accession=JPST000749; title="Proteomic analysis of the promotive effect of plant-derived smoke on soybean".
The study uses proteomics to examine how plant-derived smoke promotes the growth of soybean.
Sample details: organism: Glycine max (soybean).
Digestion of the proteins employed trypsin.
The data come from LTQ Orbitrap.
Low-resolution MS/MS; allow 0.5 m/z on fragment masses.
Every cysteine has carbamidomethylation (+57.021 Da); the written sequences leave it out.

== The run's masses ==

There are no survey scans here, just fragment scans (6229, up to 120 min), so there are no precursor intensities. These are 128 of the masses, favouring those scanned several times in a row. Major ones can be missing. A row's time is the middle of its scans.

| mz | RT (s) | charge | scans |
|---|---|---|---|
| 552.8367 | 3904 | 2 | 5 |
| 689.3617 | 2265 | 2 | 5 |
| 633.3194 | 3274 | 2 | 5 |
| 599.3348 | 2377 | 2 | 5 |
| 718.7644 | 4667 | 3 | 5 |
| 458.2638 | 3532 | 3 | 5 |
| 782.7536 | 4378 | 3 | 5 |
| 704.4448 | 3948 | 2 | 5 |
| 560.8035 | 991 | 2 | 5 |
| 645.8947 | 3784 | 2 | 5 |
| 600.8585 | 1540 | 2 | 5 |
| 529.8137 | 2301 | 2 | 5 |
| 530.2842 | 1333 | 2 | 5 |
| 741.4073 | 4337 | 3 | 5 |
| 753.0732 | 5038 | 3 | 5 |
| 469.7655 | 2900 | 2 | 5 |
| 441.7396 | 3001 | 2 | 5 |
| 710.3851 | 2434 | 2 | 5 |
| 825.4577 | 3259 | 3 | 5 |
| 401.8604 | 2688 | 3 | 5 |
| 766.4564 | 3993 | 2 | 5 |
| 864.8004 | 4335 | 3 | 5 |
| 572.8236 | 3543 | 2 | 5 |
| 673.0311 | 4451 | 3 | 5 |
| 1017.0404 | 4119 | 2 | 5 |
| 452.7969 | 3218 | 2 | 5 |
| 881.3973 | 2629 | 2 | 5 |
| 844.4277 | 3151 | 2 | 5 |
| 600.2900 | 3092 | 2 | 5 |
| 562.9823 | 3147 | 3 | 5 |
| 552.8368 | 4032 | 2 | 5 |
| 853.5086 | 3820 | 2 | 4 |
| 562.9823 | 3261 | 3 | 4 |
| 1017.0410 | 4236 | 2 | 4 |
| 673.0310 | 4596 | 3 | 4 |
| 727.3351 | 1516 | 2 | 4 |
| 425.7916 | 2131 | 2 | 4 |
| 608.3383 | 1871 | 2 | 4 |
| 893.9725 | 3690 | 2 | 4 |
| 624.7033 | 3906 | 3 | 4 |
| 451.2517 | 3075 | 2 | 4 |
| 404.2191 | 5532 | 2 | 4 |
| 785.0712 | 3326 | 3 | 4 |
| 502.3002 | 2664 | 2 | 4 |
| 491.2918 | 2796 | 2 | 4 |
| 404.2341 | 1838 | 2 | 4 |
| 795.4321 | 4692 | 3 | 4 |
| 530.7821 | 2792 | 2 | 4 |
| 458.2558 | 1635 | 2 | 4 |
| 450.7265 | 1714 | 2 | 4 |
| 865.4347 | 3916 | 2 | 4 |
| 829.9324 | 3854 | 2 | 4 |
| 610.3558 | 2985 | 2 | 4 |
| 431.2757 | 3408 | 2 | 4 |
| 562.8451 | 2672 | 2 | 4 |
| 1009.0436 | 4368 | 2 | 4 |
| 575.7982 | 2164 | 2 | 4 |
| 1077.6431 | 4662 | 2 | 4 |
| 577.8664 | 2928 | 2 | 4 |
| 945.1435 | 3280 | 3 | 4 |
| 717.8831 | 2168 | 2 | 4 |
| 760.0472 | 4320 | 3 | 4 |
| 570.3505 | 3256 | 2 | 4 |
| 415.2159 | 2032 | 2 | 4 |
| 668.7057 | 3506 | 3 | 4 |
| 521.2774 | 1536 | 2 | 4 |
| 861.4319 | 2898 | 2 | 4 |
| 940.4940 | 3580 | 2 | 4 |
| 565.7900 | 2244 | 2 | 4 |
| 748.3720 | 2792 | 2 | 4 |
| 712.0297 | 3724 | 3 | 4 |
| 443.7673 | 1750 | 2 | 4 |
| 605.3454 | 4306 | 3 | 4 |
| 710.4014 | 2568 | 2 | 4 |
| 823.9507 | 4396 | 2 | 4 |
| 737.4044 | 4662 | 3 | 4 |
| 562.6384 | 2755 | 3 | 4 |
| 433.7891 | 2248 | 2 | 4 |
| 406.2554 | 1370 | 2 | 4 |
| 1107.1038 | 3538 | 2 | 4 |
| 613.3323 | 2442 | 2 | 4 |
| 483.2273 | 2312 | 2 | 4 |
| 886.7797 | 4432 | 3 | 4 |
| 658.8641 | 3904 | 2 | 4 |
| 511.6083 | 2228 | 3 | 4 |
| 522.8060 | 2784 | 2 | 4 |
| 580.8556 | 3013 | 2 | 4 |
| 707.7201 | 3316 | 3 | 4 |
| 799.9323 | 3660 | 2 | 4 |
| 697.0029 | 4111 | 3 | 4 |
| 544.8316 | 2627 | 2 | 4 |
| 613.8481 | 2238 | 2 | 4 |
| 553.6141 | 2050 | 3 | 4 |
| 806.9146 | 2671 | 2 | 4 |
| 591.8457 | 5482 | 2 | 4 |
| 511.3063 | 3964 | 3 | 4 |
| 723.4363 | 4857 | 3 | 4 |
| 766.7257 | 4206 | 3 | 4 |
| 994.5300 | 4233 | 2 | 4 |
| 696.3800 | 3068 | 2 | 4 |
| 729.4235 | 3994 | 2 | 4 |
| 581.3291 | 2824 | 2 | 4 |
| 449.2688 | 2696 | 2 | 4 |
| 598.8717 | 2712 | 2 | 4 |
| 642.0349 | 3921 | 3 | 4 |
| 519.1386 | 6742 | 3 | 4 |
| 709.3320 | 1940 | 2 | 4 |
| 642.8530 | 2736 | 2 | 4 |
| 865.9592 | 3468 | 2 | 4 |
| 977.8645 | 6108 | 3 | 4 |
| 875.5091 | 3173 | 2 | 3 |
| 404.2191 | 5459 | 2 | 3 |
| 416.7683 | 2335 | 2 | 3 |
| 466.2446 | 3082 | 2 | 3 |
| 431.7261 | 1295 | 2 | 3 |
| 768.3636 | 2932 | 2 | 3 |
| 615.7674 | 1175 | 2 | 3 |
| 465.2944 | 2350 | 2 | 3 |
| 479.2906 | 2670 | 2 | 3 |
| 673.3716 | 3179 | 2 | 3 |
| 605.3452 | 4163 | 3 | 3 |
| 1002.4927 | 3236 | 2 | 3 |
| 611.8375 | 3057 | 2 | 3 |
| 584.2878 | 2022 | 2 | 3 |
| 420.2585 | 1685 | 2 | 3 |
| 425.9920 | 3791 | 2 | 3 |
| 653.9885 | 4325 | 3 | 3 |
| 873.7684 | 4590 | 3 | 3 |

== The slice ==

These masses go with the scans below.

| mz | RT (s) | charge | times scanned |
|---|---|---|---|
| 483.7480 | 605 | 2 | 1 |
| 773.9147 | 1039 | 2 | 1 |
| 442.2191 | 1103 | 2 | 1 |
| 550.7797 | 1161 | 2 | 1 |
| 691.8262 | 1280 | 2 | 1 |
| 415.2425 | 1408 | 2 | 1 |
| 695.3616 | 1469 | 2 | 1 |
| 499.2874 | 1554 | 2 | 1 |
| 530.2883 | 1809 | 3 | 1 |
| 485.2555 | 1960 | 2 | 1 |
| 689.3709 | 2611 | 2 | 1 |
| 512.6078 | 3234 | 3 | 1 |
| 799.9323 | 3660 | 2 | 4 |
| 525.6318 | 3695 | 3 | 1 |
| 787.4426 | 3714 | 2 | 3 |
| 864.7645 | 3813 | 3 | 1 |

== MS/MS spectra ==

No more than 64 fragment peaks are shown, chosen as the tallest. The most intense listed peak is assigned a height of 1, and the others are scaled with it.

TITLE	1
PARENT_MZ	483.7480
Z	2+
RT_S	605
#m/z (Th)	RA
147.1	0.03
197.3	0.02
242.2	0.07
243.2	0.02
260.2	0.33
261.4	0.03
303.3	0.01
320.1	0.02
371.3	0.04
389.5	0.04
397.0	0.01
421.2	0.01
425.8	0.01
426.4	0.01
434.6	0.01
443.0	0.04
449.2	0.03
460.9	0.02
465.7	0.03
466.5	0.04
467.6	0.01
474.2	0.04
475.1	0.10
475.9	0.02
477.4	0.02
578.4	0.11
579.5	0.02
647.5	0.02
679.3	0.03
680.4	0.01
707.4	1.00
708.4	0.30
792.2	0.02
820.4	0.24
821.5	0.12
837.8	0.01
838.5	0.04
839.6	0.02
ID: YREEELK
Probability: 98%
Could also be: n/a
Peaks accounted for:
y1: 147.1
y2-H2O: 242.2
y2: 260.2
y3-H2O: 371.3
y3: 389.5
b3: 449.2
p-H2O 2+: 475.1
b4: 578.4
b4 M+1: 579.5
y5: 647.5
a5: 679.3
b5: 707.4
b5 M+1: 708.4
b6: 820.4
b6 M+1: 821.5

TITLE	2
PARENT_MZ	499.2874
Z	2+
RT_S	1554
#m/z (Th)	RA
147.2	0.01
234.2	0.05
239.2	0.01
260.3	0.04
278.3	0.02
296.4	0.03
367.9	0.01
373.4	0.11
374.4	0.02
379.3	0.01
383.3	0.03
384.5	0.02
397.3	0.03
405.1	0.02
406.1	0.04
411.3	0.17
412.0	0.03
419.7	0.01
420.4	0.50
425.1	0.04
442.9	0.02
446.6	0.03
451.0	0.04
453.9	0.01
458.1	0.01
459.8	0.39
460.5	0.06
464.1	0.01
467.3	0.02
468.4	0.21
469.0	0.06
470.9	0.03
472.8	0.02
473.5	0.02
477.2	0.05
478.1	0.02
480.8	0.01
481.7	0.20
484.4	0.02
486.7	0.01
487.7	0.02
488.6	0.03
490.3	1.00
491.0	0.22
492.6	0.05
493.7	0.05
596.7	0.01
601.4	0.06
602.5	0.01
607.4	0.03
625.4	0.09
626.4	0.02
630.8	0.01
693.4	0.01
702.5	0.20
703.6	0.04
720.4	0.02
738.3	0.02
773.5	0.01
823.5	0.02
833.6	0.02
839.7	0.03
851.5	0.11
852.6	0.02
ID: GTHTLDLIK
Probability: 99%
Could also be: n/a
Peaks accounted for:
y2: 260.3
b3: 296.4
y3: 373.4
y3 M+1: 374.4
b4: 397.3
y7-H2O 2+: 411.3
y7 2+: 420.4
y8 2+: 470.9
y4: 488.6
p-H2O 2+: 490.3
y5: 601.4
y5 M+1: 602.5
b6-H2O: 607.4
b6: 625.4
b6 M+1: 626.4
y6: 702.5
y6 M+1: 703.6
b7: 738.3
b8-H2O: 833.6
y7: 839.7
b8: 851.5
b8 M+1: 852.6

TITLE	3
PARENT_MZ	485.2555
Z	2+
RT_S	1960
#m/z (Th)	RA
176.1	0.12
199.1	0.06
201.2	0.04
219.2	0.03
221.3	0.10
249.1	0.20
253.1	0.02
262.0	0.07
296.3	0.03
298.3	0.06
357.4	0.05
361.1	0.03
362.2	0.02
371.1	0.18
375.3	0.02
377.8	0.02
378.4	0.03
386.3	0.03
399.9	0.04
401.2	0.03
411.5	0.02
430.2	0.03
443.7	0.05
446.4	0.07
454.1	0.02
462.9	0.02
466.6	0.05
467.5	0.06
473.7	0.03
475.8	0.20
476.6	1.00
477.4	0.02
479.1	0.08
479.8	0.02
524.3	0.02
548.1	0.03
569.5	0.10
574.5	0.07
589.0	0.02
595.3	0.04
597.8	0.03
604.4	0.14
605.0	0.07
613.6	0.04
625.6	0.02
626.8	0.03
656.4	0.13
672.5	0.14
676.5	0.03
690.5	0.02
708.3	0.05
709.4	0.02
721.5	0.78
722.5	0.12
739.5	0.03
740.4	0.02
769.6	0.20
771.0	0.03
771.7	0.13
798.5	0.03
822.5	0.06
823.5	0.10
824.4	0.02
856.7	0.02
ID: FTFQAIDK
Probability: 99%
Could also be: n/a
Peaks accounted for:
a2: 221.3
b2: 249.1
y3-H2O: 357.4
y3: 375.3
y4: 446.4
p-H2O 2+: 476.6
b4: 524.3
y5: 574.5
b5: 595.3
b6-H2O: 690.5
b6: 708.3
b6 M+1: 709.4
y6: 721.5
y6 M+1: 722.5
y7: 822.5
b7: 823.5
b7 M+1: 824.4

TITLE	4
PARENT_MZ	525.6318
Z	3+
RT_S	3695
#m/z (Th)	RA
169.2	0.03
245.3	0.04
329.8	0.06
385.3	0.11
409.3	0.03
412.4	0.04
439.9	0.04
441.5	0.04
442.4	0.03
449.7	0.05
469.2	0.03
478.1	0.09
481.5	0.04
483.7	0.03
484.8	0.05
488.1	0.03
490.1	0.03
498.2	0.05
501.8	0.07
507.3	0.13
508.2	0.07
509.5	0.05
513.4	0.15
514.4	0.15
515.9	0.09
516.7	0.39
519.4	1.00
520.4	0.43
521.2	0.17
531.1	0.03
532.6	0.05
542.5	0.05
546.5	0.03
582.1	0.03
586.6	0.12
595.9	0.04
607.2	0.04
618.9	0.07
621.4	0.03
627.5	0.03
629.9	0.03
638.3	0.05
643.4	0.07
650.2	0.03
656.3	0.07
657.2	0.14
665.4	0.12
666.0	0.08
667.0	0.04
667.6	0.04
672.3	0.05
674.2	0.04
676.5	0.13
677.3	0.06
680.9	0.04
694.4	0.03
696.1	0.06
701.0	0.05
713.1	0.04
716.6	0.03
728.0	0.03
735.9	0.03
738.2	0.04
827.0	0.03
ID: IMLAIADGLGSFPIR picked at isotope +1
Probability: 98%
Could also be: n/a
Peaks accounted for:
b2: 245.3
y3: 385.3
b10 2+: 478.1
y10 2+: 516.7
p-H2O 3+: 519.4
b5: 542.5
b12-H2O 2+: 586.6
y13 2+: 665.4
y6: 676.5
y6 M+1: 677.3

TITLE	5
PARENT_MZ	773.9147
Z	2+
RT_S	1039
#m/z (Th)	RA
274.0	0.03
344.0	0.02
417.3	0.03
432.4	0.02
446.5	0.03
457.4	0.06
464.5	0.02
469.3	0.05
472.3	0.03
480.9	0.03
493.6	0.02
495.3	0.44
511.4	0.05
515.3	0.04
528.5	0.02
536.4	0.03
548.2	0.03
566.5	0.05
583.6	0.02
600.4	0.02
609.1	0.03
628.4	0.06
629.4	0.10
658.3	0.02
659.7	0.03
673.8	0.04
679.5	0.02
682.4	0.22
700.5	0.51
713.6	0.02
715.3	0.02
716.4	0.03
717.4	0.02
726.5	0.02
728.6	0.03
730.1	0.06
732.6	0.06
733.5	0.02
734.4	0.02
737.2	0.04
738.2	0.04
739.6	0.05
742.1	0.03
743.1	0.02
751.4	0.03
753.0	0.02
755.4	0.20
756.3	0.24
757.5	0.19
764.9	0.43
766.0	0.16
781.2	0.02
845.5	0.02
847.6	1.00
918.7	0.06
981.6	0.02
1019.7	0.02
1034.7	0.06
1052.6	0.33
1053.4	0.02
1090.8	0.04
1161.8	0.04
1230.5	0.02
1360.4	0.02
ID: ATAAAAATAPPSAPPPGK
Probability: 90%
Could also be: n/a
Peaks accounted for:
b6: 457.4
y5: 495.3
b7-NH3: 511.4
b7: 528.5
y6: 566.5
b8: 629.4
b9-H2O: 682.4
b9: 700.5
y8-H2O: 732.6
p-H2O 2+: 764.9
y9: 847.6
y10: 918.7
b12: 981.6
b13-H2O: 1034.7
b13: 1052.6
b13 M+1: 1053.4
y12: 1090.8
y13: 1161.8

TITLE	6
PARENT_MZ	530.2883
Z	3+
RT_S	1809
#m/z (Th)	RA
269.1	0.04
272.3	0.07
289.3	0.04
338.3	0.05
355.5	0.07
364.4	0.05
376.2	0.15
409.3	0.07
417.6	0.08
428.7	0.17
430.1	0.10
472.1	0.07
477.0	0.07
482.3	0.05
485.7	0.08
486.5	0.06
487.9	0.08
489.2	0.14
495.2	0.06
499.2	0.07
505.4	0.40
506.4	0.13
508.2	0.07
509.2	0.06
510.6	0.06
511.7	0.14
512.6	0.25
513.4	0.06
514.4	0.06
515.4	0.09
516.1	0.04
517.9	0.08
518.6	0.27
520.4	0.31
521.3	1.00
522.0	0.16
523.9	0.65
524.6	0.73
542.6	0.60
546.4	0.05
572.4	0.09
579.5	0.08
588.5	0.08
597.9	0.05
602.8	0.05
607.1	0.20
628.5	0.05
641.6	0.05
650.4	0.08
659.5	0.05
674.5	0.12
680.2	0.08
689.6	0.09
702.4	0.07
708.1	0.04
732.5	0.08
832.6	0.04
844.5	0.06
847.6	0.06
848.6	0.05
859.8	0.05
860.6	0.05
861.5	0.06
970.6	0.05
ID: RLASISVENIESNR picked at isotope +1
Probability: 99%
Could also be: n/a
Peaks accounted for:
y2: 289.3
b7 2+: 364.4
y3: 376.2
b8 2+: 428.7
b9 2+: 485.7
y4: 505.4
y4 M+1: 506.4
y9-H2O 2+: 515.4
y9 2+: 524.6
b10 2+: 542.6
b11 2+: 607.1
b6: 628.5
y6: 732.5
y7: 861.5
b9: 970.6

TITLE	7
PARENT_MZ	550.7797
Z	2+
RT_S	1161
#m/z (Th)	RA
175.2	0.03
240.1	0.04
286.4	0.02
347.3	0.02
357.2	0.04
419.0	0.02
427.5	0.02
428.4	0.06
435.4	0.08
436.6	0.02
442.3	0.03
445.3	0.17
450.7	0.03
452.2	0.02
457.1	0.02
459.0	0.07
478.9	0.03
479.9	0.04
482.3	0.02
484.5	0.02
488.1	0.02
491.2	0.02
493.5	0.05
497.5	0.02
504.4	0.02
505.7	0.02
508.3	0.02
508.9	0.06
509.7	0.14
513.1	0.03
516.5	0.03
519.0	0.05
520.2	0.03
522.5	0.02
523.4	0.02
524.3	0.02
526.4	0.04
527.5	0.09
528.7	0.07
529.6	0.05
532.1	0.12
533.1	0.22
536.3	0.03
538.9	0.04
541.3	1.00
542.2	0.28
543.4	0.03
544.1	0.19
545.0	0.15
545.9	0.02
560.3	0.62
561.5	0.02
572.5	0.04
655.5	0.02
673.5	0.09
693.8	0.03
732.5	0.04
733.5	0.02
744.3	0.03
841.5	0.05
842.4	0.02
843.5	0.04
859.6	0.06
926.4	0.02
ID: AAVDAIPQCR
Probability: 99%
Could also be: n/a
Peaks accounted for:
y1: 175.2
b4: 357.2
b5: 428.4
y3-H2O: 445.3
b6-H2O: 523.4
b6: 541.3
y4: 560.3
y4 M+1: 561.5
y5: 673.5
y6: 744.3
y7-H2O: 841.5
y7-H2O M+1: 842.4
y7: 859.6
b9: 926.4

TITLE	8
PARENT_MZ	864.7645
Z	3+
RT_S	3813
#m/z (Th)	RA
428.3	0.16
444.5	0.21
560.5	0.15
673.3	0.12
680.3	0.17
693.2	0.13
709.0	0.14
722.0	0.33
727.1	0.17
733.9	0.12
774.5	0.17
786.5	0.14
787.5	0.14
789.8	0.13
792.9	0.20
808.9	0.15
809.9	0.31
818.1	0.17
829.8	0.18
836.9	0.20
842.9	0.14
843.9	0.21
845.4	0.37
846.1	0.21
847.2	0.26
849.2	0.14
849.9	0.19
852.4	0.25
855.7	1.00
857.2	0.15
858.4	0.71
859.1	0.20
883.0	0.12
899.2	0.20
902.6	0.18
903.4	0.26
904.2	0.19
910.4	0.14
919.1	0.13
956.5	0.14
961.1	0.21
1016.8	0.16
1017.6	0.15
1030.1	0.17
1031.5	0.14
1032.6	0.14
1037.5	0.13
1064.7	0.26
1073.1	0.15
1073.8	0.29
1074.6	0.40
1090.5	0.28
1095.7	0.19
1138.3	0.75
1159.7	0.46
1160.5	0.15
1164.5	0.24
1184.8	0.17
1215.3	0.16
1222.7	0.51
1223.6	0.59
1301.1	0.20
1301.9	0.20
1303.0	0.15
ID: QQGVSFLVGDVESSQGAFQYFGLK picked at isotope +1
Probability: 60%
Could also be: something unlisted, 40%
Peaks accounted for:
b16 2+: 809.9
b17 2+: 845.4
p-H2O 3+: 858.4
y7: 902.6
b18 2+: 919.1
b10: 1031.5
b20 2+: 1064.7
y20 2+: 1090.5
b21 2+: 1138.3

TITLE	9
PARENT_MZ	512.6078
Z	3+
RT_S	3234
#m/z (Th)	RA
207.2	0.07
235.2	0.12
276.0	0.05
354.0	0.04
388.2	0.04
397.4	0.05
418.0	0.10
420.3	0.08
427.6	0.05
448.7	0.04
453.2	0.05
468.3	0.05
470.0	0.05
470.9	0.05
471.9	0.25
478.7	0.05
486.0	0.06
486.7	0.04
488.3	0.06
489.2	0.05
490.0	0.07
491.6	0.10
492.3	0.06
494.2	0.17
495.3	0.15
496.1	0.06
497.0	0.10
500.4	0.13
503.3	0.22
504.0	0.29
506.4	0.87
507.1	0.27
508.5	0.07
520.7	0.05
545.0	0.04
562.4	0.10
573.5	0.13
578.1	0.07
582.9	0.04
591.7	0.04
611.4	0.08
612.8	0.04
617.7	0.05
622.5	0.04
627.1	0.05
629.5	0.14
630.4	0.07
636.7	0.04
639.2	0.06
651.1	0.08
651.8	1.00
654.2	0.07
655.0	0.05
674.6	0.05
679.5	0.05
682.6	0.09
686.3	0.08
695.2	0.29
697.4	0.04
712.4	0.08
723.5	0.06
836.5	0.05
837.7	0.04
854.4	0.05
ID: FSFEETIATLHLK
Probability: 99%
Could also be: n/a
Peaks accounted for:
a2: 207.2
b2: 235.2
y3: 397.4
y5: 611.4
y11 2+: 651.8
y6: 682.6
y12 2+ or b12 2+: 695.2
b7: 854.4

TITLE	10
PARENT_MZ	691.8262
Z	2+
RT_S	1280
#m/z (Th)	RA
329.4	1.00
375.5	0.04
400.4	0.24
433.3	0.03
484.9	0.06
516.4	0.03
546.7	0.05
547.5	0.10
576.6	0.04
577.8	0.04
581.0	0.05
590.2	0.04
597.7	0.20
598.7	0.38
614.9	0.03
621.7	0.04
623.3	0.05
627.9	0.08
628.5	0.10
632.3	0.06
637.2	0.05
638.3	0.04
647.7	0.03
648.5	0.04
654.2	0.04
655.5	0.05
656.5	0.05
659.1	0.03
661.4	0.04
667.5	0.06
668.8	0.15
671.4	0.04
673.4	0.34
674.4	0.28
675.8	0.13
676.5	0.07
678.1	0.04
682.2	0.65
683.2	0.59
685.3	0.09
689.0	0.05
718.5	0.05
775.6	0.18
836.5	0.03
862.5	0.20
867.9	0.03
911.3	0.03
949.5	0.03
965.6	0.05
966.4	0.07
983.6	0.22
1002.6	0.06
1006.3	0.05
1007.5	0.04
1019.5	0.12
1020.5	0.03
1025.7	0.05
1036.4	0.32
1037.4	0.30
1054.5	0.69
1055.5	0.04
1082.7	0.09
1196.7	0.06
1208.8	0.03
ID: SVNGYSGGNFAPGR
Probability: 99%
Could also be: n/a
Peaks accounted for:
y3: 329.4
y4: 400.4
y5: 547.5
y12 2+: 598.7
y6: 661.4
y7: 718.5
y8: 775.6
b9: 836.5
y9: 862.5
b10-H2O: 965.6
b10-NH3: 966.4
b10: 983.6
y10: 1025.7
b11: 1054.5
b11 M+1: 1055.5
y11: 1082.7
y12: 1196.7
b13: 1208.8

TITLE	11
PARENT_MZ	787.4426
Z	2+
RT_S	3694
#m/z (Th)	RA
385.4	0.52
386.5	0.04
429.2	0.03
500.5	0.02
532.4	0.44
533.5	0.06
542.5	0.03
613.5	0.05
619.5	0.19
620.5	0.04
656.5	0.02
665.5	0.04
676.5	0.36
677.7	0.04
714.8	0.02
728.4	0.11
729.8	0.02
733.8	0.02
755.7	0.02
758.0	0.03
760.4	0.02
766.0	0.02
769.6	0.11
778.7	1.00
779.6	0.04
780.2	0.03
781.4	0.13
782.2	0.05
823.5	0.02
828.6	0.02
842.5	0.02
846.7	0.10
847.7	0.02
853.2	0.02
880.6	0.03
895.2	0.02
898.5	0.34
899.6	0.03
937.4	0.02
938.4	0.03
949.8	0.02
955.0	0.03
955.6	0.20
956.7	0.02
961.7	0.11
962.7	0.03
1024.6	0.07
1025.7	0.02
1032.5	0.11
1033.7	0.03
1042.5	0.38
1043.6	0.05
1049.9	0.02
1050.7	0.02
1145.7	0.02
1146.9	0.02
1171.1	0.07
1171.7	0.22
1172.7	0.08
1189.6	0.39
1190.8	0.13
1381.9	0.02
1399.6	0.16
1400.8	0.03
ID: IMLAIADGLGSFPIR
Probability: 99%
Could also be: n/a
Peaks accounted for:
y3: 385.4
y3 M+1: 386.5
b4: 429.2
y4: 532.4
y4 M+1: 533.5
b5: 542.5
b6: 613.5
y5: 619.5
y5 M+1: 620.5
y13 2+: 665.5
y6: 676.5
y6 M+1: 677.7
b7: 728.4
p-H2O 2+: 778.7
y8: 846.7
y8 M+1: 847.7
b9-H2O: 880.6
b9: 898.5
b9 M+1: 899.6
b10: 955.6
b10 M+1: 956.7
y9: 961.7
y9 M+1: 962.7
b11-H2O: 1024.6
b11-H2O M+1: 1025.7
y10: 1032.5
y10 M+1: 1033.7
b11: 1042.5
b11 M+1: 1043.6
y11: 1145.7
y11 M+1: 1146.9
b12-H2O: 1171.7
b12-H2O M+1: 1172.7
b12: 1189.6
b12 M+1: 1190.8
b14-H2O: 1381.9
b14: 1399.6
b14 M+1: 1400.8

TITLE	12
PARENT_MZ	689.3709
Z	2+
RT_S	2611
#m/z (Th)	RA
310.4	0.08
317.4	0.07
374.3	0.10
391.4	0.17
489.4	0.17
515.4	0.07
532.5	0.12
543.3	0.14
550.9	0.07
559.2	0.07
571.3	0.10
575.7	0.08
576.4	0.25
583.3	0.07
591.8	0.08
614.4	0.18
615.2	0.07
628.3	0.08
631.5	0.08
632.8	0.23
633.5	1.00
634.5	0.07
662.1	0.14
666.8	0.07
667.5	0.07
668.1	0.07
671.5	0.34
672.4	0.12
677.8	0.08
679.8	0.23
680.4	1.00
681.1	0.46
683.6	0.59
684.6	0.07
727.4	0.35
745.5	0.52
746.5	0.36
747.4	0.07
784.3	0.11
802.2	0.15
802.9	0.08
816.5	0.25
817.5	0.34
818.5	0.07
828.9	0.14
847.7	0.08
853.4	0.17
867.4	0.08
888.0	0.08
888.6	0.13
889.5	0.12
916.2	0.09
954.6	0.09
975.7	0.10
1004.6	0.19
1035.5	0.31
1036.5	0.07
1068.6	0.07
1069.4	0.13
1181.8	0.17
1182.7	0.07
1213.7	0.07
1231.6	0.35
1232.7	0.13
ID: VGSVFAALGSDGGIK
Probability: 99%
Could also be: n/a
Peaks accounted for:
y4: 374.3
y5: 489.4
b6-H2O: 543.3
y6: 576.4
b7-H2O: 614.4
b7-H2O M+1: 615.2
y7: 633.5
y7 M+1: 634.5
p-H2O 2+: 680.4
b8-H2O: 727.4
b8: 745.5
y8: 746.5
y8 M+1: 747.4
y9: 817.5
y9 M+1: 818.5
y10: 888.6
b11: 1004.6
y11: 1035.5
y11 M+1: 1036.5
b14-H2O: 1213.7
b14: 1231.6
b14 M+1: 1232.7

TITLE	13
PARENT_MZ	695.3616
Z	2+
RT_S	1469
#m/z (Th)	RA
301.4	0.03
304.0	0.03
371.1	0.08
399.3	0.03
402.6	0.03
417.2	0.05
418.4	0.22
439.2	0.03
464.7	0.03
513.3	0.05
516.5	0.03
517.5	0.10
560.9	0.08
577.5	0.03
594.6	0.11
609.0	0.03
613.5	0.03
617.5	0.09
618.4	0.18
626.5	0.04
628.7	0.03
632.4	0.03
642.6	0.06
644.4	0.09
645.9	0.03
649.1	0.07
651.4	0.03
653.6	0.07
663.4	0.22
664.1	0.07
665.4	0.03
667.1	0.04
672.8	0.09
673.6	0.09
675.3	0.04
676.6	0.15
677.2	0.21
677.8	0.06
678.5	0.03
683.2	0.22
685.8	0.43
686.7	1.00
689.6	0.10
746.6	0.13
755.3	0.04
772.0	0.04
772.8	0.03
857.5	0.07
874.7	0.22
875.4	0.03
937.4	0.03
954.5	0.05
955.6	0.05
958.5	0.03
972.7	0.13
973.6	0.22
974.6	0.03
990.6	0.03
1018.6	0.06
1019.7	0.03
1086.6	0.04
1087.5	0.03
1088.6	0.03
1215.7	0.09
ID: VGLM[+15.9949]VQQTVNER
Probability: 99%
Could also be: n/a
Peaks accounted for:
b4-H2O: 399.3
b4: 417.2
y3: 418.4
b5: 516.5
y4: 517.5
y9 2+: 560.9
y10 2+: 617.5
y5: 618.4
b6-H2O: 626.5
b6: 644.4
y11 2+: 645.9
p-H2O 2+: 686.7
y6: 746.6
y7-NH3: 857.5
y7: 874.7
b9: 972.7
y8: 973.6
y8 M+1: 974.6
b10: 1086.6
b10 M+1: 1087.5
b11: 1215.7

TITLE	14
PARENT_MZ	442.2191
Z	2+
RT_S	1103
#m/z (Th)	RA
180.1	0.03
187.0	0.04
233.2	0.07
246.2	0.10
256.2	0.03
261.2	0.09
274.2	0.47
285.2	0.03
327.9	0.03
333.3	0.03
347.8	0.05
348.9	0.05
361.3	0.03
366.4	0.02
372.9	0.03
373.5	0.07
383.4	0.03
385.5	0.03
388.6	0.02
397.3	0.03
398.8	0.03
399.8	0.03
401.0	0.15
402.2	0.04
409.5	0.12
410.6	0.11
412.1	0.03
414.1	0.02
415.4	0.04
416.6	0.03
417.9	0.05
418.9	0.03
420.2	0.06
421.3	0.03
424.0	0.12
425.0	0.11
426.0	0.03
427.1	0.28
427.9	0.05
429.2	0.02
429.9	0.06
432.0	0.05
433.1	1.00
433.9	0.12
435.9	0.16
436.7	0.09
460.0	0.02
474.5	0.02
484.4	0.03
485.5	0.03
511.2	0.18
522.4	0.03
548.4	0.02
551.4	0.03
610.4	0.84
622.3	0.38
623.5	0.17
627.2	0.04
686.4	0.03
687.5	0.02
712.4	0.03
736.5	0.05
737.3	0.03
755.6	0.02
ID: SWVYNSK
Probability: 90%
Could also be: n/a
Peaks accounted for:
a2: 246.2
b2: 274.2
p-H2O 2+: 433.1
y4: 511.2
y5: 610.4

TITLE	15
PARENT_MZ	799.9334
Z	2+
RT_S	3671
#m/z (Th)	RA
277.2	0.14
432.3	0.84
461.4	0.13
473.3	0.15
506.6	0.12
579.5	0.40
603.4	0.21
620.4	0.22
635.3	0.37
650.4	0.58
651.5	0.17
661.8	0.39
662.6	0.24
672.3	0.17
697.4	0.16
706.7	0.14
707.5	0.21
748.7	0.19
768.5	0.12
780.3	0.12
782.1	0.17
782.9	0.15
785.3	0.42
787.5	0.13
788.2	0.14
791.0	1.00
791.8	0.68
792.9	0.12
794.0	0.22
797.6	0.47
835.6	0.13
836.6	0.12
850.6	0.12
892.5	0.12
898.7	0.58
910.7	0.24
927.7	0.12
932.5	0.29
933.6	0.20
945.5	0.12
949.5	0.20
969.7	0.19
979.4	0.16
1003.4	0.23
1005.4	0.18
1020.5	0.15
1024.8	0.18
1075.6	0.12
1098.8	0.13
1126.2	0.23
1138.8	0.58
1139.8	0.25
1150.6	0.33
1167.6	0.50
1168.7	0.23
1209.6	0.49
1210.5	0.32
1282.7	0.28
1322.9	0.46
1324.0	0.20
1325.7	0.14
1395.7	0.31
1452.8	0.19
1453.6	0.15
ID: IYLANNLFAFDLGK
Probability: 99%
Could also be: n/a
Peaks accounted for:
b2: 277.2
y4: 432.3
b4: 461.4
y5: 579.5
y6: 650.4
y6 M+1: 651.5
y12 2+: 661.8
b6-NH3: 672.3
p-H2O 2+: 791.0
y7: 797.6
y8-H2O: 892.5
y8: 910.7
b8-NH3: 932.5
b8-NH3 M+1: 933.6
b8: 949.5
b9: 1020.5
y9: 1024.8
y10: 1138.8
y10 M+1: 1139.8
b10-NH3: 1150.6
b10: 1167.6
b10 M+1: 1168.7
y11: 1209.6
y11 M+1: 1210.5
b11: 1282.7
y12: 1322.9
y12 M+1: 1324.0
b12: 1395.7
b13: 1452.8
b13 M+1: 1453.6

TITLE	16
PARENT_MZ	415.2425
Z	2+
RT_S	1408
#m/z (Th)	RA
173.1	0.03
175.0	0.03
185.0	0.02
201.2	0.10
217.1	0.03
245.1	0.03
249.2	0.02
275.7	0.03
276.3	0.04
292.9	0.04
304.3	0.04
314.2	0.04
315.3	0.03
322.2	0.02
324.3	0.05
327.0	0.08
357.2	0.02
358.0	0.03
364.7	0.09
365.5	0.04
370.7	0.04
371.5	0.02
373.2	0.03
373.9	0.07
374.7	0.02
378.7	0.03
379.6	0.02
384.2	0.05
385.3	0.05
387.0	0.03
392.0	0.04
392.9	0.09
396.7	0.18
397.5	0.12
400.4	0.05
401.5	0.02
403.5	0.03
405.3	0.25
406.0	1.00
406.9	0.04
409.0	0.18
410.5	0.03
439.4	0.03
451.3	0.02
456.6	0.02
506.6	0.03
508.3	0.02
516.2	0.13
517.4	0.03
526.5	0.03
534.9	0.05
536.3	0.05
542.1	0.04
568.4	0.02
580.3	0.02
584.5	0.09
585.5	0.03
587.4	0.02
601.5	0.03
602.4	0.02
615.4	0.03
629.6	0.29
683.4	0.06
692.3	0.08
ID: AELVLER
Probability: 60%
Could also be: something unlisted, 40%
Peaks accounted for:
b2: 201.2
y2: 304.3
b3: 314.2
p-H2O 2+: 406.0
y4: 516.2
b5: 526.5
y5: 629.6

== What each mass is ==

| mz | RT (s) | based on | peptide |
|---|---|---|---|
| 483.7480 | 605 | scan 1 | YREEELK |
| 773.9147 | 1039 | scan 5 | ATAAAAATAPPSAPPPGK |
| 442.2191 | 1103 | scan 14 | SWVYNSK |
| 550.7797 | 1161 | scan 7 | AAVDAIPQCR |
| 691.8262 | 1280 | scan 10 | SVNGYSGGNFAPGR |
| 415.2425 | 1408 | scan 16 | AELVLER (uncertain) |
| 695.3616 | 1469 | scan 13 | VGLM[+15.9949]VQQTVNER |
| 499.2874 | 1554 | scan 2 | GTHTLDLIK |
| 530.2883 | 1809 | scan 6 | RLASISVENIESNR picked at isotope +1 |
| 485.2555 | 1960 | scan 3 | FTFQAIDK |
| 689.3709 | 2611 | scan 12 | VGSVFAALGSDGGIK |
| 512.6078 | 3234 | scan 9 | FSFEETIATLHLK |
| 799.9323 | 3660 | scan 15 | IYLANNLFAFDLGK |
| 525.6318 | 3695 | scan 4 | IMLAIADGLGSFPIR picked at isotope +1 |
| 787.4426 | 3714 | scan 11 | IMLAIADGLGSFPIR |
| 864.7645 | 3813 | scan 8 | QQGVSFLVGDVESSQGAFQYFGLK picked at isotope +1 (uncertain) |